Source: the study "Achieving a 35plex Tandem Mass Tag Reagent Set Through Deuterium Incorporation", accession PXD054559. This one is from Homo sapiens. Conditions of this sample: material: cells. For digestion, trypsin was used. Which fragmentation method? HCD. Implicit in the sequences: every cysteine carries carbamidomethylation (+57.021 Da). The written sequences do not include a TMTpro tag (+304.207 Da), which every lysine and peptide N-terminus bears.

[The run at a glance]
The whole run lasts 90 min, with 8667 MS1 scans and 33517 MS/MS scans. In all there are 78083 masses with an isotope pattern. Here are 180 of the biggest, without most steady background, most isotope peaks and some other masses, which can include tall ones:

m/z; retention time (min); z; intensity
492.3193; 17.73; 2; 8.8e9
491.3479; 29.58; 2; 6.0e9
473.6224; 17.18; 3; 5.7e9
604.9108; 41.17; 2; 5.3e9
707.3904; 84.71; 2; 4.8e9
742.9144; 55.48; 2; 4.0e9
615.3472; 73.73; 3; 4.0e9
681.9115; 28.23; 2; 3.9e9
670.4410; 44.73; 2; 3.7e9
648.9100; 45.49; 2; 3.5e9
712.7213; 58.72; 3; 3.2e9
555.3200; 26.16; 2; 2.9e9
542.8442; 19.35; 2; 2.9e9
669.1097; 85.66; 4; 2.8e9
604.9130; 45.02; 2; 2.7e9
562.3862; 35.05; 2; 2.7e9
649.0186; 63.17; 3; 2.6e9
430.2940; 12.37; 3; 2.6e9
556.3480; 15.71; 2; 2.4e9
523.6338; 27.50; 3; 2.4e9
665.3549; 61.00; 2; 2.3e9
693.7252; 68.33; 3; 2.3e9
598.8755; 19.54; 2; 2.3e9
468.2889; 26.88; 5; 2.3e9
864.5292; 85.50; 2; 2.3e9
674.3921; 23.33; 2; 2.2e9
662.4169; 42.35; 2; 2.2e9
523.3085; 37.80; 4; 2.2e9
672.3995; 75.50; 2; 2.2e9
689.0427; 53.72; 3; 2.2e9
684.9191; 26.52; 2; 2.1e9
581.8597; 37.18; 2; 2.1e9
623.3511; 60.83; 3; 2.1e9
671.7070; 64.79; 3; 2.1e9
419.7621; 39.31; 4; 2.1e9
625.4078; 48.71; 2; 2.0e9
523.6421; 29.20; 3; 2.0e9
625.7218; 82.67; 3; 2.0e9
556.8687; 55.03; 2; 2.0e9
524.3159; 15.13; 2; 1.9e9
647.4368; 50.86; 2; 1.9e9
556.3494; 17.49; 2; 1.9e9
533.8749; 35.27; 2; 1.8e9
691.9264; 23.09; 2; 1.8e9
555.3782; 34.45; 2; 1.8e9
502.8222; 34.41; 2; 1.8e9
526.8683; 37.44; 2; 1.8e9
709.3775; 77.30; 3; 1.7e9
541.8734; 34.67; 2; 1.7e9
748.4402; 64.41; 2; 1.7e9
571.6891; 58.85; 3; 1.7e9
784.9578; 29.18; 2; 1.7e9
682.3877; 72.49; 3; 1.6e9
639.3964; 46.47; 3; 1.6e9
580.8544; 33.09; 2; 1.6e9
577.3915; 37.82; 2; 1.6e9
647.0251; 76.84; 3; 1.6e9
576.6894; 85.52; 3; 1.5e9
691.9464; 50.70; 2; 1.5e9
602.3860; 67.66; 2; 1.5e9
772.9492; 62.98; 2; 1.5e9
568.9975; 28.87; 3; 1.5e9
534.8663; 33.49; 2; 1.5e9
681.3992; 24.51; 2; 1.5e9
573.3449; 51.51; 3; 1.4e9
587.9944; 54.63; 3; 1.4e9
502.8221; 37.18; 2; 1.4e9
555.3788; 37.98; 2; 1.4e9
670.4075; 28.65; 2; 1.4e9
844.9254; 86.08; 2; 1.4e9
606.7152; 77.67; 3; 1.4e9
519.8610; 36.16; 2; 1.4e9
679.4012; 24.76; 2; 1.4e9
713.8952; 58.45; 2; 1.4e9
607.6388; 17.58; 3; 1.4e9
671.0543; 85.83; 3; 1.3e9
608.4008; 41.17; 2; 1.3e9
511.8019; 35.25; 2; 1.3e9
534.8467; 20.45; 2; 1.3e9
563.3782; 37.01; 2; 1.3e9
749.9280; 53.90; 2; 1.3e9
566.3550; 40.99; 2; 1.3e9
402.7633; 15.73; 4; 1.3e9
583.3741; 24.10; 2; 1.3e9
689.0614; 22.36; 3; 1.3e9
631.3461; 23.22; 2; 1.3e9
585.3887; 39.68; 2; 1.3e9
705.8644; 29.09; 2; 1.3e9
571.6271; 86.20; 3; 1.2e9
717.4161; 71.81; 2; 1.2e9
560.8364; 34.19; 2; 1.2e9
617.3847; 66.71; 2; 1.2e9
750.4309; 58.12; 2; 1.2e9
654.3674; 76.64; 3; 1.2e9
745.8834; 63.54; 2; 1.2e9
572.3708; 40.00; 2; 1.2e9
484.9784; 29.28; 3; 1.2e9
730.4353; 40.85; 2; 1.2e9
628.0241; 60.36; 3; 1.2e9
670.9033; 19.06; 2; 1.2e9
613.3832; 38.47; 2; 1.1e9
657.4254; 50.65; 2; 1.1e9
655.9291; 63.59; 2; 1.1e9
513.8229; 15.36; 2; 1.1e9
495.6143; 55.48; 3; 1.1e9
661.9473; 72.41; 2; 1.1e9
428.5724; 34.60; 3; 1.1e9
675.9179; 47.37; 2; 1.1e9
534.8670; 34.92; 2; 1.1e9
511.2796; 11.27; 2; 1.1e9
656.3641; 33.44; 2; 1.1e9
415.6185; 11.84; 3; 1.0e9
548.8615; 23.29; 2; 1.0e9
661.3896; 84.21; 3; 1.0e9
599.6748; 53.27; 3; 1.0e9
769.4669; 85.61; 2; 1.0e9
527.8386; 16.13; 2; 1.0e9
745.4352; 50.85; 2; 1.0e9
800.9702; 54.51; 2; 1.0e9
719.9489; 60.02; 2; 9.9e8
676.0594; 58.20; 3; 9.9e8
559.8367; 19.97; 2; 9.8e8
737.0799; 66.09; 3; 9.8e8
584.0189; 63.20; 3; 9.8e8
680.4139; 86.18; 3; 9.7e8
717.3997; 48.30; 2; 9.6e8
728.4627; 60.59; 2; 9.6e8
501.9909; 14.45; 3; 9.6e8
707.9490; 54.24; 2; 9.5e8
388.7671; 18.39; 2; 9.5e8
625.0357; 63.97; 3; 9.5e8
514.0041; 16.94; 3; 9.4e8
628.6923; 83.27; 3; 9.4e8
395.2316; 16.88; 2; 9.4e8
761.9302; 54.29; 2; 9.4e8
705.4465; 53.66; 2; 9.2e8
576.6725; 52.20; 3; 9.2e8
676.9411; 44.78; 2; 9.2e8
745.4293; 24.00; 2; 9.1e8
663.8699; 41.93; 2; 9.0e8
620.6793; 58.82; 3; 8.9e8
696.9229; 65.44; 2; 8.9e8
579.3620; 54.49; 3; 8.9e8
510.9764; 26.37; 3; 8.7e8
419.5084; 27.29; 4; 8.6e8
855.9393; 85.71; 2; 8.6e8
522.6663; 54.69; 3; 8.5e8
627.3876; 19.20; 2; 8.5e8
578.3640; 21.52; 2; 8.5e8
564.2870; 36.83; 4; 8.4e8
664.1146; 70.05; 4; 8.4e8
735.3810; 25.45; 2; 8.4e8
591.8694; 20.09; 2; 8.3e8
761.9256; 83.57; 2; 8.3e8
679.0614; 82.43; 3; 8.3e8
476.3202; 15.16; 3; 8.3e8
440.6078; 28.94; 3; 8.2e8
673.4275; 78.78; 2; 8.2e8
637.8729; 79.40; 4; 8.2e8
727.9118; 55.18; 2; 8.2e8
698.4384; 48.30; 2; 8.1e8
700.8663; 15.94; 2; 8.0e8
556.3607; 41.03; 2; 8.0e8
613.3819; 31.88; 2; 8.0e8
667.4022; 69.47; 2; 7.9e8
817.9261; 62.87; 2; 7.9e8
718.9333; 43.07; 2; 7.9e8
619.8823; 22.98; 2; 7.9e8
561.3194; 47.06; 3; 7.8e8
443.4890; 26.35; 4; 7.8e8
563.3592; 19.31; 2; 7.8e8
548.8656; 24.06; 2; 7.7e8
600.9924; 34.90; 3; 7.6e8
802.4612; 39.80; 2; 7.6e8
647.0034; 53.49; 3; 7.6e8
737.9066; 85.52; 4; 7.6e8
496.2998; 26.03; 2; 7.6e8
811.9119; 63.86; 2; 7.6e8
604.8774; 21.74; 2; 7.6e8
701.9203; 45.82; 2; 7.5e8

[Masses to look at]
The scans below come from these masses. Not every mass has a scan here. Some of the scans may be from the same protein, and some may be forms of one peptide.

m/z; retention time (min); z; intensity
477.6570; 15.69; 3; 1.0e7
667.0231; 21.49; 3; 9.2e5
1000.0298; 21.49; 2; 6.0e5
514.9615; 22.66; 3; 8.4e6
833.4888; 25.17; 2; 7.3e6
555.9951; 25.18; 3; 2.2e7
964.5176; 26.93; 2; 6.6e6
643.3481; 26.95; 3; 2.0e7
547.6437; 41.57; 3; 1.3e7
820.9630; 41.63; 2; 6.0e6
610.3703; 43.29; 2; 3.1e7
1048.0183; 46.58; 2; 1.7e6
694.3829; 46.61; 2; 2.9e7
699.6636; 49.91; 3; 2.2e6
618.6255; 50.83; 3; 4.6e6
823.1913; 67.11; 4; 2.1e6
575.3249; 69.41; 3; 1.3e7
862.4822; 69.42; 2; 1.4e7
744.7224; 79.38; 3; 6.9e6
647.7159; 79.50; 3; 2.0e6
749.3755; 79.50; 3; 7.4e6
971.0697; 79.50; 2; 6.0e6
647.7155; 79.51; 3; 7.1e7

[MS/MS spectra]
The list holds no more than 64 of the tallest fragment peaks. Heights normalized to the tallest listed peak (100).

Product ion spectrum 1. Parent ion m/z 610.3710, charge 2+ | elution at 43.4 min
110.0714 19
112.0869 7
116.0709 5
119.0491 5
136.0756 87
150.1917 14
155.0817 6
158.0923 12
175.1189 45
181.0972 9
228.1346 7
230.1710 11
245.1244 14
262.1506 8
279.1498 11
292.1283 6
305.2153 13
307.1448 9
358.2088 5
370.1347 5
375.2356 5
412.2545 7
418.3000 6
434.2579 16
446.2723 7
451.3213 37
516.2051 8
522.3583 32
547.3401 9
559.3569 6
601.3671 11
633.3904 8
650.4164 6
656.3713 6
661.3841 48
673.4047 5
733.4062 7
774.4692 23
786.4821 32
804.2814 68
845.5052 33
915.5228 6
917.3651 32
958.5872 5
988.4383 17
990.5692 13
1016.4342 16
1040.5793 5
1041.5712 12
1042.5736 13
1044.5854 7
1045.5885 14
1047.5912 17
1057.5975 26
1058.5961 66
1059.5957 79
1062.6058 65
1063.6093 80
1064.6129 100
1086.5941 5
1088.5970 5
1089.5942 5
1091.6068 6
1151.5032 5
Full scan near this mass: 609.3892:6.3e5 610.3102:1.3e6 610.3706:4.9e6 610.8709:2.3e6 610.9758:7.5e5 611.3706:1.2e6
Candidates:
- ELNLAISR - 99%
Source protein: DNA polymerase delta catalytic subunit (POLD1, P28340)
Interpreted peaks: immonium R-NH3 112.0869; y1-NH3 158.0923; y1 175.1189; y2-NH3 245.1244; y2 262.1506; whole tag 305.2153; y3-NH3 358.2088; y3 375.2356; internal LNLA 412.2545; b1 434.2579; y4 446.2723; b2 547.3401; y5 559.3569; precursor-H2O^2 601.3671; a3 633.3904; y6-NH3 656.3713; b3 661.3841; y6 673.4047; b4 774.4692; y7 786.4821; b5 845.5052; b6 958.5872

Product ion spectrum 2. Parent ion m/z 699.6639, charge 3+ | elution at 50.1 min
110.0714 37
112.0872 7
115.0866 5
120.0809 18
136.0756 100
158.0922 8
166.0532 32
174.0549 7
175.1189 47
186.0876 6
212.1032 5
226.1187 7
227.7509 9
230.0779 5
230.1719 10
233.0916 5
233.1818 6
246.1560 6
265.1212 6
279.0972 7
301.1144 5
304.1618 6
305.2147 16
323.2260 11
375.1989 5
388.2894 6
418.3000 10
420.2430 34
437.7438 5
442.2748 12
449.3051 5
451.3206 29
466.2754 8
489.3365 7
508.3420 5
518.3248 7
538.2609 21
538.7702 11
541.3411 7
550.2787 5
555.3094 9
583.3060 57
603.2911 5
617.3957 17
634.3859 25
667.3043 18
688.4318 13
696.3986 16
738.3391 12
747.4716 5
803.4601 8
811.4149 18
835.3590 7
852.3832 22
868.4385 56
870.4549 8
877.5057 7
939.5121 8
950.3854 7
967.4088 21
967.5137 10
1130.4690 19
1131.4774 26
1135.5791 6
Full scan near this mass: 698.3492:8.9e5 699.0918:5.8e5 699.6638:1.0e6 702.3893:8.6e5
Candidates:
- DYIDGVYDNAEYAER - 99%
Source protein: CD109 antigen (CD109, Q6YHK3)
Interpreted peaks: immonium R-NH3 112.0872; immonium Y 136.0756; y1-NH3 158.0922; y1 175.1189; internal NA 186.0876; internal DN 230.0779; internal YD 279.0972; internal DNA 301.1144; y2 304.1618; whole tag 305.2147; y3 375.1989; b1 420.2430; y4 538.2609; a2 555.3094; b2 583.3060; y5 667.3043; y6 738.3391; b4 811.4149; y7-NH3 835.3590; y7 852.3832; b5 868.4385; a6 939.5121; y8-NH3 950.3854; y8 967.4088; b6 967.5137; y9 1130.4690; y9+i 1131.4774

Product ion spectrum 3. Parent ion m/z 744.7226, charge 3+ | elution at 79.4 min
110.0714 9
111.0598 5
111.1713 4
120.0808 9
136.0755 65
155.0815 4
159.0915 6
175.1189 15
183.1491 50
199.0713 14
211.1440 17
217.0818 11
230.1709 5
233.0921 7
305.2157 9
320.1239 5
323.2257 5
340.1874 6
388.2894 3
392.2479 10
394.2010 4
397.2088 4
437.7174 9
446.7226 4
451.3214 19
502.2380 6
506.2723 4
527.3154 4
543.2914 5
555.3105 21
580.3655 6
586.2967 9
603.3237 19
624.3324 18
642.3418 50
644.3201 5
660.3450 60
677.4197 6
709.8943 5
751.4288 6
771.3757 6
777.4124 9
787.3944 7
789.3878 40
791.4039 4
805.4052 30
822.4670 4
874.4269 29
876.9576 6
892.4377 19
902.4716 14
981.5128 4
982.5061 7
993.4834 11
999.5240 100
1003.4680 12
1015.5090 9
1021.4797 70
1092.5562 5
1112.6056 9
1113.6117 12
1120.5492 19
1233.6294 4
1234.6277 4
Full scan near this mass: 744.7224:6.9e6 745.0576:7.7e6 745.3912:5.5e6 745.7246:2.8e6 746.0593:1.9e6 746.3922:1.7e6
Candidates:
- SYSYSEVLPIEGPPSFR - 99%
Source protein: RAB6A-GEF complex partner protein 2 (RGP1, Q92546)
Interpreted peaks: immonium F 120.0808; immonium Y 136.0755; internal GP 155.0815; y1 175.1189; internal LP-CO 183.1491; internal SE-H2O 199.0713; internal LP 211.1440; internal SE 217.0818; whole tag 305.2157; internal PIE 340.1874; b1 392.2479; internal PIEG 397.2088; y4 506.2723; a2 527.3154; b2 555.3105; y5-NH3 586.2967; y5 603.3237; b3-H2O 624.3324; b3 642.3418; y6 660.3450; y7-H2O 771.3757; a4 777.4124; b4-H2O 787.3944; y7 789.3878; b4 805.4052; b5-H2O 874.4269; b5 892.4377; y8 902.4716; y9-H2O 981.5128; y9-NH3 982.5061; a6 993.4834; y9 999.5240; b6-H2O 1003.4680; b6 1021.4797; a7 1092.5562; y10 1112.6056; y10+i 1113.6117; b7 1120.5492; b8 1233.6294; b8+i 1234.6277

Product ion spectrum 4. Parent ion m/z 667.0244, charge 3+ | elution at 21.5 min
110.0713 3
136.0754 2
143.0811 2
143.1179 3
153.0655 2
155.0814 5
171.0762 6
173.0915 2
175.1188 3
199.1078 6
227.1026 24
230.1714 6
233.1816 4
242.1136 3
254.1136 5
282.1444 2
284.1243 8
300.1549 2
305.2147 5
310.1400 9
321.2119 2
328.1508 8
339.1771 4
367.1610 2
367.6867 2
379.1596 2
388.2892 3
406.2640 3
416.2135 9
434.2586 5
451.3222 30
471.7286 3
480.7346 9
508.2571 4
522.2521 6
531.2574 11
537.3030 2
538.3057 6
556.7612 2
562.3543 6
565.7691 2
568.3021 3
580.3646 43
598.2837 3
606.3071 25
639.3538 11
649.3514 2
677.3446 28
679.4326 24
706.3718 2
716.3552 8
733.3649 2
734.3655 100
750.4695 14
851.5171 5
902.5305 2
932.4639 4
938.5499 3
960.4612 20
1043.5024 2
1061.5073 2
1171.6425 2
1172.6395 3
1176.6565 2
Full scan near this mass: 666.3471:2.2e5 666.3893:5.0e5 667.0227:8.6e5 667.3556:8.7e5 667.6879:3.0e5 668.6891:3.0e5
Candidates:
- EGDAGPETSTAVEK - 99%
Source protein: Transmembrane protein 128 (TMEM128, Q5BJH2)
Interpreted peaks: internal GP 155.0814; internal TA 173.0915; internal PE-CO 199.1078; internal PE 227.1026; internal AVE-H2O 282.1444; internal GPE 284.1243; internal AVE 300.1549; whole tag 305.2147; internal PET-H2O 310.1400; internal PET 328.1508; a1 406.2640; b1 434.2586; y1 451.3222; y2-H2O 562.3543; y2 580.3646; b3 606.3071; a4 649.3514; b4 677.3446; y3 679.4326; a5 706.3718; b5-H2O 716.3552; b5 734.3655; y4 750.4695; y5 851.5171; a7 932.4639; y6 938.5499; b7 960.4612; b8-H2O 1043.5024; b8 1061.5073

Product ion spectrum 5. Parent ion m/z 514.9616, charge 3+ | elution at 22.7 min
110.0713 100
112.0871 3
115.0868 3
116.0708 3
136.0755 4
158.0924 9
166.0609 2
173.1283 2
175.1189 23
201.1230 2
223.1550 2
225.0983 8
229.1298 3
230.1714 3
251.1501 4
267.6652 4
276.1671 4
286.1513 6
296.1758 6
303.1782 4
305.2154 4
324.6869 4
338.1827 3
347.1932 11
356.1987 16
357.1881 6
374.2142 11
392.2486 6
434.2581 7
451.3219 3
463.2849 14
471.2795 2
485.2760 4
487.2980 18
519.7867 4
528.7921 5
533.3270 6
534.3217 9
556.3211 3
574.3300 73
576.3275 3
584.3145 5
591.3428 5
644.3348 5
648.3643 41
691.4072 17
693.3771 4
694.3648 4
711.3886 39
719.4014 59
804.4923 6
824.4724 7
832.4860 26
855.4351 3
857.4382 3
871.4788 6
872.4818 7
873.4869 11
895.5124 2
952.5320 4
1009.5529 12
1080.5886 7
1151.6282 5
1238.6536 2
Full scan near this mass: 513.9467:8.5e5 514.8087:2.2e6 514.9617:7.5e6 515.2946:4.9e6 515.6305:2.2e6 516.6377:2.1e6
Candidates:
- SAAGGALHSLAGAR - 99%
Source protein: Peroxisome biogenesis factor 10 (PEX10, O60683)
Interpreted peaks: immonium H 110.0713; immonium R-NH3 112.0871; y1-NH3 158.0924; internal SL-CO 173.1283; y1 175.1189; internal SL 201.1230; internal LH-CO 223.1550; internal HS 225.0983; y2-NH3 229.1298; internal LH 251.1501; y3-NH3 286.1513; y3 303.1782; whole tag 305.2154; internal LHS 338.1827; y7-H2O^2 347.1932; y7^2 356.1987; y4-NH3 357.1881; y4 374.2142; b1 392.2486; b2 463.2849; b8^2 485.2760; y5 487.2980; b9-H2O^2 519.7867; b9^2 528.7921; b3 534.3217; y6-H2O 556.3211; y6 574.3300; b4 591.3428; b5 648.3643; a6 691.4072; y7-H2O 693.3771; y7-NH3 694.3648; y7 711.3886; b6 719.4014; a7 804.4923; y8 824.4724; b7 832.4860; y9 895.5124; y10 952.5320; y11 1009.5529; y12 1080.5886; y13 1151.6282

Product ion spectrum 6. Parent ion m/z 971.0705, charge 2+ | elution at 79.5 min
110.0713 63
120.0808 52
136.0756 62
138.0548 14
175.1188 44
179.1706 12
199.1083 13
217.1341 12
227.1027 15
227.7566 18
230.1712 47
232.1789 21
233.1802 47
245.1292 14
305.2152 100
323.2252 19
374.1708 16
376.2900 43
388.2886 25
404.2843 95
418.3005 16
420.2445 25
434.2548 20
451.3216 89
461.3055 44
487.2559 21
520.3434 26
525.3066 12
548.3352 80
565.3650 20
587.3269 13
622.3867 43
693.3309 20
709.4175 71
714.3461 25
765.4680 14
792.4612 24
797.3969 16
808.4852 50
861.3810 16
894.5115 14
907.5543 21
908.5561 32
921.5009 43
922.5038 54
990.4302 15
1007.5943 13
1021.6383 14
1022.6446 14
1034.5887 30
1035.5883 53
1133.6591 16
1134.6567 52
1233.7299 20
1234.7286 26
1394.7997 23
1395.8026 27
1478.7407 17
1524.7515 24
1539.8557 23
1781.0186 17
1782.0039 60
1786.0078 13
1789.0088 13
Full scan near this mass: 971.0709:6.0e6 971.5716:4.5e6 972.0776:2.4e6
Candidates:
- VGSPFELVVSGNK - 99%
Source protein: CD109 antigen (CD109, Q6YHK3)
Interpreted peaks: immonium F 120.0808; whole tag 305.2152; internal PFE 374.1708; a1 376.2900; b1 404.2843; y1 451.3216; b2 461.3055; internal PFEL 487.2559; a3 520.3434; b3 548.3352; y2 565.3650; y3 622.3867; y4 709.4175; b5 792.4612; y5 808.4852; y6 907.5543; b6 921.5009; b7 1034.5887; b8 1133.6591

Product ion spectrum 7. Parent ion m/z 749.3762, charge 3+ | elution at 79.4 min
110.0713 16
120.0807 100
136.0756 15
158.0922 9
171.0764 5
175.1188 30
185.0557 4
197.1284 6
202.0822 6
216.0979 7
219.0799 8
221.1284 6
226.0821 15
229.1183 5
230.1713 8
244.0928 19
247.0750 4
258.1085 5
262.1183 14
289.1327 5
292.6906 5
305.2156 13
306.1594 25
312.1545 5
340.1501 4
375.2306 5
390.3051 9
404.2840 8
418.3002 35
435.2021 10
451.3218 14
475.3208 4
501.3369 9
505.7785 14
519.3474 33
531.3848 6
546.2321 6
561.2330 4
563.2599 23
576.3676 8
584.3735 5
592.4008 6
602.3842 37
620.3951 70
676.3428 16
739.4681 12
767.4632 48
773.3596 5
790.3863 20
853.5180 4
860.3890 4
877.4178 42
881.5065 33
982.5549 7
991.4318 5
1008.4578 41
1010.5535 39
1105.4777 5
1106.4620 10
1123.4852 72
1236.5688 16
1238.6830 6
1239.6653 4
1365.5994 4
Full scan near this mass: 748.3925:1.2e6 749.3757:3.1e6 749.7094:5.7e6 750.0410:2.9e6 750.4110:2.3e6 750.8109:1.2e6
Candidates:
- LTTFNEIDMSNIQEMR - 99%
Source protein: Dihydrolipoyllysine-residue succinyltransferase component of 2-oxoglutarate dehydrogenase complex, mitochondrial (DLST, P36957)
Interpreted peaks: immonium F 120.0807; y1-NH3 158.0922; y1 175.1188; internal SN 202.0822; internal NE-CO 216.0979; internal MS 219.0799; internal NE-H2O 226.0821; internal ID 229.1183; internal NE 244.0928; internal DM 247.0750; internal QE 258.1085; internal FN 262.1183; y2-NH3 289.1327; whole tag 305.2156; y2 306.1594; a1 390.3051; b1 418.3002; y3 435.2021; b2-H2O 501.3369; b2 519.3474; y4-NH3 546.2321; y4 563.2599; a3 592.4008; b3-H2O 602.3842; b3 620.3951; y5 676.3428; a4 739.4681; b4 767.4632; y6-NH3 773.3596; y6 790.3863; y7-NH3 860.3890; y7 877.4178; b5 881.5065; a6 982.5549; y8-NH3 991.4318; y8 1008.4578; b6 1010.5535; y9-H2O 1105.4777; y9-NH3 1106.4620; y9 1123.4852; y10 1236.5688; y11 1365.5994

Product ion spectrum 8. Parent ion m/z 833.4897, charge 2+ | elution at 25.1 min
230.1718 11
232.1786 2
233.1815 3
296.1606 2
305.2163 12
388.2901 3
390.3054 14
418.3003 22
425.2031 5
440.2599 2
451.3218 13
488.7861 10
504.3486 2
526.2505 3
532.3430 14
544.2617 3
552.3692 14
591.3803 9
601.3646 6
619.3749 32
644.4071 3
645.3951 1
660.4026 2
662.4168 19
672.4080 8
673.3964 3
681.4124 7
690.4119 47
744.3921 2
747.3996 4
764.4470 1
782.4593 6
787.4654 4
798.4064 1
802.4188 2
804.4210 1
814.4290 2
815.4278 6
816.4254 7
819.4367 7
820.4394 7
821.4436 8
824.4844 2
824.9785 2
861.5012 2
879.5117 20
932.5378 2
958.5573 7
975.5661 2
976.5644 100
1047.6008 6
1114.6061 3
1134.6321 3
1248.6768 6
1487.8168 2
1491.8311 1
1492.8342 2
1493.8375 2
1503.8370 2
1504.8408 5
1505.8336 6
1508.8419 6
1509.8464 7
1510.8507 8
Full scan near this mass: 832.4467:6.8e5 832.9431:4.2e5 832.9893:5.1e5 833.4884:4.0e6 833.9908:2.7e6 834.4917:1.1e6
Candidates:
- INSAPPTETK - 99%
Source protein: Bromodomain adjacent to zinc finger domain protein 1A (BAZ1A, Q9NRL2)
Interpreted peaks: internal PPT 296.1606; whole tag 305.2163; a1 390.3054; b1 418.3003; internal PPTE 425.2031; y5^2 440.2599; y1 451.3218; y6^2 488.7861; a2 504.3486; internal PPTET 526.2505; b2 532.3430; y2 552.3692; a3 591.3803; b3-H2O 601.3646; b3 619.3749; a4 662.4168; b4-H2O 672.4080; y3 681.4124; b4 690.4119; y4-H2O 764.4470; y4 782.4593; b5 787.4654; precursor-H2O^2 824.4844; precursor-NH3^2 824.9785; y5-H2O 861.5012; y5 879.5117; y6-H2O 958.5573; y6 976.5644; y7 1047.6008; b8 1114.6061; y8 1134.6321; y9 1248.6768

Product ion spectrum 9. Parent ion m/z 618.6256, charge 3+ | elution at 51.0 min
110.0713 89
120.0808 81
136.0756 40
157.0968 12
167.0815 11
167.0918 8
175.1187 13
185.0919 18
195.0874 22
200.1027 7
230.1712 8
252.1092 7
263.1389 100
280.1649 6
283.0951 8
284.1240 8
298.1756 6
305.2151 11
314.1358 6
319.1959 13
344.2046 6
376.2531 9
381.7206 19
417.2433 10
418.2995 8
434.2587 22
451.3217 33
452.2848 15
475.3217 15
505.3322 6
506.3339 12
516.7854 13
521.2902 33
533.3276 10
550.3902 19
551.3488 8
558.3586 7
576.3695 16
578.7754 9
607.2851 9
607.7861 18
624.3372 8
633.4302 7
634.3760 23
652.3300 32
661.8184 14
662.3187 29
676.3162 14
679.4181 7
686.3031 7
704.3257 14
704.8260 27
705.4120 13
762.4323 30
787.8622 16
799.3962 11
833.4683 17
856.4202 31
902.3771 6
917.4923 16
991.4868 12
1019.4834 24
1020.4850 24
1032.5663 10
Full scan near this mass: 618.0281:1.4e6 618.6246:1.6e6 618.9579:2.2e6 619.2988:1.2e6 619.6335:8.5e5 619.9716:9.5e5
Candidates:
- ESMFGYHGHGPSPF - 99%
Source protein: DNA polymerase delta catalytic subunit (POLD1, P28340)
Interpreted peaks: immonium H 110.0713; immonium F 120.0808; immonium Y 136.0756; internal PS-CO 157.0968; internal PS-H2O 167.0815; internal HG-CO 167.0918; internal PS 185.0919; internal HG 195.0874; internal GHG 252.1092; y2 263.1389; whole tag 305.2151; b1 434.2587; b2 521.2902; b7^2 578.7754; b8^2 607.2851; a3 624.3372; b3 652.3300; b10^2 704.3257; b4 799.3962; b5 856.4202; a6 991.4868; b6 1019.4834; b6+i 1020.4850

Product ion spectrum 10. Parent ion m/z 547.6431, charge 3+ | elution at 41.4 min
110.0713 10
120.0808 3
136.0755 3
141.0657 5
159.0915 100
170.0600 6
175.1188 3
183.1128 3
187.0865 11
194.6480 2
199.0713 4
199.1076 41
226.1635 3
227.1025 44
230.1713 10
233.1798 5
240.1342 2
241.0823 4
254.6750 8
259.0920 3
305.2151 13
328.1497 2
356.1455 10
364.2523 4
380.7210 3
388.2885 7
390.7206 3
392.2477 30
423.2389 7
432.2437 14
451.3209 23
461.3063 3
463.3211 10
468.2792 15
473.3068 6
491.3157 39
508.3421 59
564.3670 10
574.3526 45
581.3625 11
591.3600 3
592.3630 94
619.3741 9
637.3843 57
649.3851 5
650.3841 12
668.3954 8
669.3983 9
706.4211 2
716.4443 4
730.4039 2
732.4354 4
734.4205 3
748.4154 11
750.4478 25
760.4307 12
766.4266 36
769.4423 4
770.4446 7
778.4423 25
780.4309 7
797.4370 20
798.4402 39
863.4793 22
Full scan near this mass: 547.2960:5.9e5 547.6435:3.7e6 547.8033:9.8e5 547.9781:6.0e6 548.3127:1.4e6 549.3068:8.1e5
Candidates:
- SVTWPEEGK - 99%
Source protein: Serine/threonine-protein phosphatase 1 regulatory subunit 10 (PPP1R10, Q96QC0)
Interpreted peaks: immonium W 159.0915; internal PE-CO 199.1076; y1^2 226.1635; internal PE 227.1025; internal EE-H2O 241.0823; y2^2 254.6750; internal EE 259.0920; whole tag 305.2151; internal PEE 356.1455; a1 364.2523; b1 392.2477; y5-H2O^2 423.2389; y5^2 432.2437; y1 451.3209; a2 463.3211; b2-H2O 473.3068; b2 491.3157; y2 508.3421; a3 564.3670; b3-H2O 574.3526; b3 592.3630; y3-H2O 619.3741; y3 637.3843; y4-H2O 748.4154; a4 750.4478; b4-H2O 760.4307; y4 766.4266; b4 778.4423; y5 863.4793

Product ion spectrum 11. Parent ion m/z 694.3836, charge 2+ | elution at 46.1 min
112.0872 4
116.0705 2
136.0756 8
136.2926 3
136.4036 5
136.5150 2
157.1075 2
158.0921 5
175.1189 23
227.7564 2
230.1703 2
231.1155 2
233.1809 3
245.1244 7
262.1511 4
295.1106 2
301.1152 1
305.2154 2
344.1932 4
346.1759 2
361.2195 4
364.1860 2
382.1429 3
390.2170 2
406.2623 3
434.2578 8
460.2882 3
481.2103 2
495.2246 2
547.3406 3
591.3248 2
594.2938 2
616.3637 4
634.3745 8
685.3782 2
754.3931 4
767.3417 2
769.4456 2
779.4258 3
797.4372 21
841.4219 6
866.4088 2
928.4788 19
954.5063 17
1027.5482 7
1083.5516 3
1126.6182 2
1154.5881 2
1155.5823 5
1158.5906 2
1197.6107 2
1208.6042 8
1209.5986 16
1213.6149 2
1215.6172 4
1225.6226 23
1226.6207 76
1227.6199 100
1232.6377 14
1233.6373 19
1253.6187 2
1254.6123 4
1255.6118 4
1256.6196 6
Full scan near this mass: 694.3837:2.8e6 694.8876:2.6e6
Candidates:
- ELSYMVVSR - 99%
Source protein: CD109 antigen (CD109, Q6YHK3)
Interpreted peaks: immonium R-NH3 112.0872; immonium Y 136.0756; y1-H2O 157.1075; y1-NH3 158.0921; y1 175.1189; y2-NH3 245.1244; y2 262.1511; whole tag 305.2154; y3-NH3 344.1932; internal LSY-H2O 346.1759; y3 361.2195; internal LSY 364.1860; internal SYM 382.1429; a1 406.2623; b1 434.2578; y4 460.2882; internal SYMV 481.2103; internal LSYM 495.2246; b2 547.3406; y5 591.3248; b3-H2O 616.3637; b3 634.3745; precursor-H2O^2 685.3782; y6 754.3931; a4 769.4456; b4-H2O 779.4258; b4 797.4372; y7 841.4219; b5 928.4788; y8 954.5063; b6 1027.5482; b7 1126.6182

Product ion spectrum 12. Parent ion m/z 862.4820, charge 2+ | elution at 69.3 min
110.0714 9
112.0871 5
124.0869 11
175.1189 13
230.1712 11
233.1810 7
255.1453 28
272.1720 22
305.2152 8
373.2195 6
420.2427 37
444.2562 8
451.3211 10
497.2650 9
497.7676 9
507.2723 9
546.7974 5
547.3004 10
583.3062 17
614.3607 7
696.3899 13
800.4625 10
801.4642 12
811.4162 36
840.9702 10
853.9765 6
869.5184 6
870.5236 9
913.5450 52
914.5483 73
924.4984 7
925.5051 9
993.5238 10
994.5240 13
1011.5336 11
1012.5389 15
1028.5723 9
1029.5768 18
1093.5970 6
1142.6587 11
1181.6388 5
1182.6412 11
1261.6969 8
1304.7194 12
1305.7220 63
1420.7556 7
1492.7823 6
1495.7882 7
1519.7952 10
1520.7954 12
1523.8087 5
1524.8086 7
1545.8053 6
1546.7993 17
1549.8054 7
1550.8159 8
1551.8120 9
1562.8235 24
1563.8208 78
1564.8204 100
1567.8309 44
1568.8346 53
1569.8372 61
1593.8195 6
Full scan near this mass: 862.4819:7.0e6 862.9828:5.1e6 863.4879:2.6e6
Candidates:
- DYIDISVAVATPR - 99%
Source protein: Dihydrolipoyllysine-residue succinyltransferase component of 2-oxoglutarate dehydrogenase complex, mitochondrial (DLST, P36957)
Interpreted peaks: immonium R-NH3 112.0871; y1 175.1189; y2-NH3 255.1453; y2 272.1720; whole tag 305.2152; y3 373.2195; b1 420.2427; y4 444.2562; b2 583.3062; y6 614.3607; b3 696.3899; y8 800.4625; b4 811.4162; y9 913.5450; b5 924.4984; b6-H2O 993.5238; b6-H2O+i 994.5240; b6 1011.5336; y10 1028.5723; b8 1181.6388; y12 1304.7194

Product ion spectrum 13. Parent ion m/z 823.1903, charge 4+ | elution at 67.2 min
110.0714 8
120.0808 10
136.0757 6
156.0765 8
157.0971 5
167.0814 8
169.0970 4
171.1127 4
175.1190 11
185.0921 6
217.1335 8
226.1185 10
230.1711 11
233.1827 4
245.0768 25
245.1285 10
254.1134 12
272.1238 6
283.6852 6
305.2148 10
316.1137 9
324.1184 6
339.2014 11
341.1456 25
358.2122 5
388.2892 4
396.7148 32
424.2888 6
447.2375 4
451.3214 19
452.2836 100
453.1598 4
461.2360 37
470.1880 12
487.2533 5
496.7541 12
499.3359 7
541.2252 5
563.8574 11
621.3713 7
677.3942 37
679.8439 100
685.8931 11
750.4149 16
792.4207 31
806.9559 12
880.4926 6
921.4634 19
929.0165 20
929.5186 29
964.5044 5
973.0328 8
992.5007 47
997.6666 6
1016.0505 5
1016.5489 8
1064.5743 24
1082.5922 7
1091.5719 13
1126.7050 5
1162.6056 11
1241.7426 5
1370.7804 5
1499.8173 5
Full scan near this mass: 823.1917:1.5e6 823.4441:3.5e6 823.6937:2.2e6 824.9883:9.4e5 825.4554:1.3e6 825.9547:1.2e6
Candidates:
- FPQDEAVAPSSPFLEEDEGGKK - 99%
Source protein: RAB6A-GEF complex partner protein 2 (RGP1, Q92546)
Interpreted peaks: immonium F 120.0808; internal PS-CO 157.0971; internal PS-H2O 167.0814; internal AP 169.0970; internal AV 171.1127; internal PS 185.0921; internal PF-CO 217.1335; internal PQ 226.1185; internal DE 245.0768; internal PF 245.1285; internal PSS-H2O 254.1134; internal PSS 272.1238; whole tag 305.2148; internal DEA 316.1137; internal AVAP 339.2014; internal PQD 341.1456; internal PFL 358.2122; a1 424.2888; y1 451.3214; b1 452.2836; internal PQDE 470.1880; internal PFLE 487.2533; y4^2 499.3359; internal PQDEA 541.2252; y5^2 563.8574; y6^2 621.3713; b3 677.3942; y7^2 685.8931; y8^2 750.4149; b4 792.4207; y9^2 806.9559; y10^2 880.4926; b5 921.4634; y11^2 929.0165; y11^2+i 929.5186; a6 964.5044; b6 992.5007; y4 997.6666; y13^2 1016.0505; y13^2+i 1016.5489; y14^2 1064.5743; b7 1091.5719; y5 1126.7050; b8 1162.6056; y6 1241.7426; y7 1370.7804; y8 1499.8173

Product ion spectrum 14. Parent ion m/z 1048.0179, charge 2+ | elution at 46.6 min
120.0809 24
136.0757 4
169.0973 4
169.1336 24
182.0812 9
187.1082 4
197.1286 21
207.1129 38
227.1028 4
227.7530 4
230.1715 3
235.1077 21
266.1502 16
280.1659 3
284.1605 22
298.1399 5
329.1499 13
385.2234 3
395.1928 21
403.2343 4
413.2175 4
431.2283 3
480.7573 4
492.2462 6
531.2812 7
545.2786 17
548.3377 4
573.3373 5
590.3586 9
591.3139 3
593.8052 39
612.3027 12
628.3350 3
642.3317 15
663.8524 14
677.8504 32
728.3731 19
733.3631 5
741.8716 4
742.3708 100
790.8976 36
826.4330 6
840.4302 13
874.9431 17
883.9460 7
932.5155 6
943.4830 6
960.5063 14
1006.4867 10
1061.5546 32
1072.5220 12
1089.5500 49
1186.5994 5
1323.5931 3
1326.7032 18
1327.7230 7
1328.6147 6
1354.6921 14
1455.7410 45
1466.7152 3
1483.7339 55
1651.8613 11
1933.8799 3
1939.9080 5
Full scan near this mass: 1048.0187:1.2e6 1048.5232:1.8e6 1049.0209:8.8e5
Candidates:
- ERPGSEEPPAEPVSFY - 98%
Source protein: Aminopeptidase B (RNPEP, Q9H4A4)
Interpreted peaks: immonium F 120.0809; immonium Y 136.0757; internal PA 169.0973; internal PV-CO 169.1336; y1 182.0812; internal VS 187.1082; internal PV 197.1286; internal SF-CO 207.1129; internal EP 227.1028; internal SF 235.1077; internal PPA 266.1502; internal PVS 284.1605; internal PAE 298.1399; y2 329.1499; internal EPPA 395.1928; internal PVSF 431.2283; internal PPAEP 492.2462; b2-NH3 573.3373; b2 590.3586; internal PPAEPV 591.3139; b8^2 593.8052; y5 612.3027; b9^2 642.3317; b10^2 677.8504; b11-H2O^2 733.3631; b11^2 742.3708; b12^2 790.8976; b13^2 840.4302; b14-H2O^2 874.9431; b14^2 883.9460; a6 932.5155; b6-NH3 943.4830; b6 960.5063; y9 1006.4867; a7 1061.5546; b7-NH3 1072.5220; b7 1089.5500; b8 1186.5994; a10 1326.7032; b10 1354.6921; a11 1455.7410; b11-NH3 1466.7152; b11 1483.7339

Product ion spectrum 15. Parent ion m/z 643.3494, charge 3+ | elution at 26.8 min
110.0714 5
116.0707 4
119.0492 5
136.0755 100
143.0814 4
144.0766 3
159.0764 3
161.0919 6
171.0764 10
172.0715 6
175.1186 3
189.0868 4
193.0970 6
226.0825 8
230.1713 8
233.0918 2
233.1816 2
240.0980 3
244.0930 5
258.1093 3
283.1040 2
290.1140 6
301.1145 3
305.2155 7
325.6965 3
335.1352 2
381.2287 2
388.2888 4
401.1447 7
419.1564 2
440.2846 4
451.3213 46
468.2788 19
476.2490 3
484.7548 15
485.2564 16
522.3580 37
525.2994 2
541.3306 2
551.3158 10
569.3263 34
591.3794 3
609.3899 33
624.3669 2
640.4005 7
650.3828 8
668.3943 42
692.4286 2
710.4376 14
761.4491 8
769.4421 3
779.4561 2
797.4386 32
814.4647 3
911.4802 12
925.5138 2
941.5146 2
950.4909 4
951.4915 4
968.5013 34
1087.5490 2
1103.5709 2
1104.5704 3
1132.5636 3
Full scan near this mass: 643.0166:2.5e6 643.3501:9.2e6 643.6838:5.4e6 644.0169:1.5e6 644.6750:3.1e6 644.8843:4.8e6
Candidates:
- YTVENGYSTSAK - 99%
Source protein: DNA polymerase delta catalytic subunit (POLD1, P28340)
Interpreted peaks: immonium Y 136.0755; internal NG-CO 144.0766; internal SA 159.0764; internal ST-CO 161.0919; internal ST-H2O 171.0764; internal NG 172.0715; internal ST 189.0868; internal EN-H2O 226.0825; internal EN 244.0930; internal ENG-H2O 283.1040; internal ENG 301.1145; whole tag 305.2155; internal NGY 335.1352; a1 440.2846; y1 451.3213; b1 468.2788; y2 522.3580; a2 541.3306; b2-H2O 551.3158; b2 569.3263; y3-H2O 591.3794; y3 609.3899; a3 640.4005; b3-H2O 650.3828; b3 668.3943; y4-H2O 692.4286; y4 710.4376; a4 769.4421; y5-H2O 779.4561; b4 797.4386; b5 911.4802; b6-H2O 950.4909; b6-H2O+i 951.4915; b6 968.5013

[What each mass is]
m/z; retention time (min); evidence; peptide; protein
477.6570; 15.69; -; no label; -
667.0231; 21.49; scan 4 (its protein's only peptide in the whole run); EGDAGPETSTAVEK; TMEM128 (rests on one peptide)
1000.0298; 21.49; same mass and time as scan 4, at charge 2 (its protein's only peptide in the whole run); EGDAGPETSTAVEK; TMEM128 (rests on one peptide)
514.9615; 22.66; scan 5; SAAGGALHSLAGAR; PEX10
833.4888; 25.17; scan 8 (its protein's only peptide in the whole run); INSAPPTETK; BAZ1A (rests on one peptide)
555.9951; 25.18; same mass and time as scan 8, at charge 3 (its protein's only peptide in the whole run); INSAPPTETK; BAZ1A (rests on one peptide)
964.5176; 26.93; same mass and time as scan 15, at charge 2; YTVENGYSTSAK; POLD1
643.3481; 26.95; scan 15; YTVENGYSTSAK; POLD1
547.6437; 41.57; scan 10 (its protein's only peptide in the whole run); SVTWPEEGK; PPP1R10 (rests on one peptide)
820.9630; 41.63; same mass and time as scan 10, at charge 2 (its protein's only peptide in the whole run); SVTWPEEGK; PPP1R10 (rests on one peptide)
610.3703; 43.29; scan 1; ELNLAISR; POLD1
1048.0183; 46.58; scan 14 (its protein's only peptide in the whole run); ERPGSEEPPAEPVSFY; RNPEP (rests on one peptide)
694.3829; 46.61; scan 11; ELSYMVVSR; CD109
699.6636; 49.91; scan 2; DYIDGVYDNAEYAER; CD109
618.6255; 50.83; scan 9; ESMFGYHGHGPSPF; POLD1
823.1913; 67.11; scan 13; FPQDEAVAPSSPFLEEDEGGKK; RGP1
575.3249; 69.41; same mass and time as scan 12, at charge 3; DYIDISVAVATPR; DLST
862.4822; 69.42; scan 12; DYIDISVAVATPR; DLST
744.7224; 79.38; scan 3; SYSYSEVLPIEGPPSFR; RGP1
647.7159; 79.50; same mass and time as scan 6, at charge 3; VGSPFELVVSGNK; CD109
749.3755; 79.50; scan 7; LTTFNEIDMSNIQEMR; DLST
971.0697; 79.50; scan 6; VGSPFELVVSGNK; CD109
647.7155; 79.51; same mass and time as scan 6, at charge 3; VGSPFELVVSGNK; CD109

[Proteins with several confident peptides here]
- Scans 1, 9 and 15: 3 peptides of DNA polymerase delta catalytic subunit (POLD1, P28340). These scans cover residues 167-174, 196-209 and 739-750 of its 1107 residues.
- Scans 2, 6 and 11: 3 peptides of CD109 antigen (CD109, Q6YHK3). These scans cover residues 479-491, 495-503 and 649-663 of its 1445 residues.
- Scans 3 and 13: 2 peptides of RAB6A-GEF complex partner protein 2 (RGP1, Q92546). These scans cover residues 112-128 and 169-190 of its 391 residues.
- Scans 7 and 12: 2 peptides of Dihydrolipoyllysine-residue succinyltransferase component of 2-oxoglutarate dehydrogenase complex, mitochondrial (DLST, P36957). These scans cover residues 248-263 and 313-325 of its 453 residues.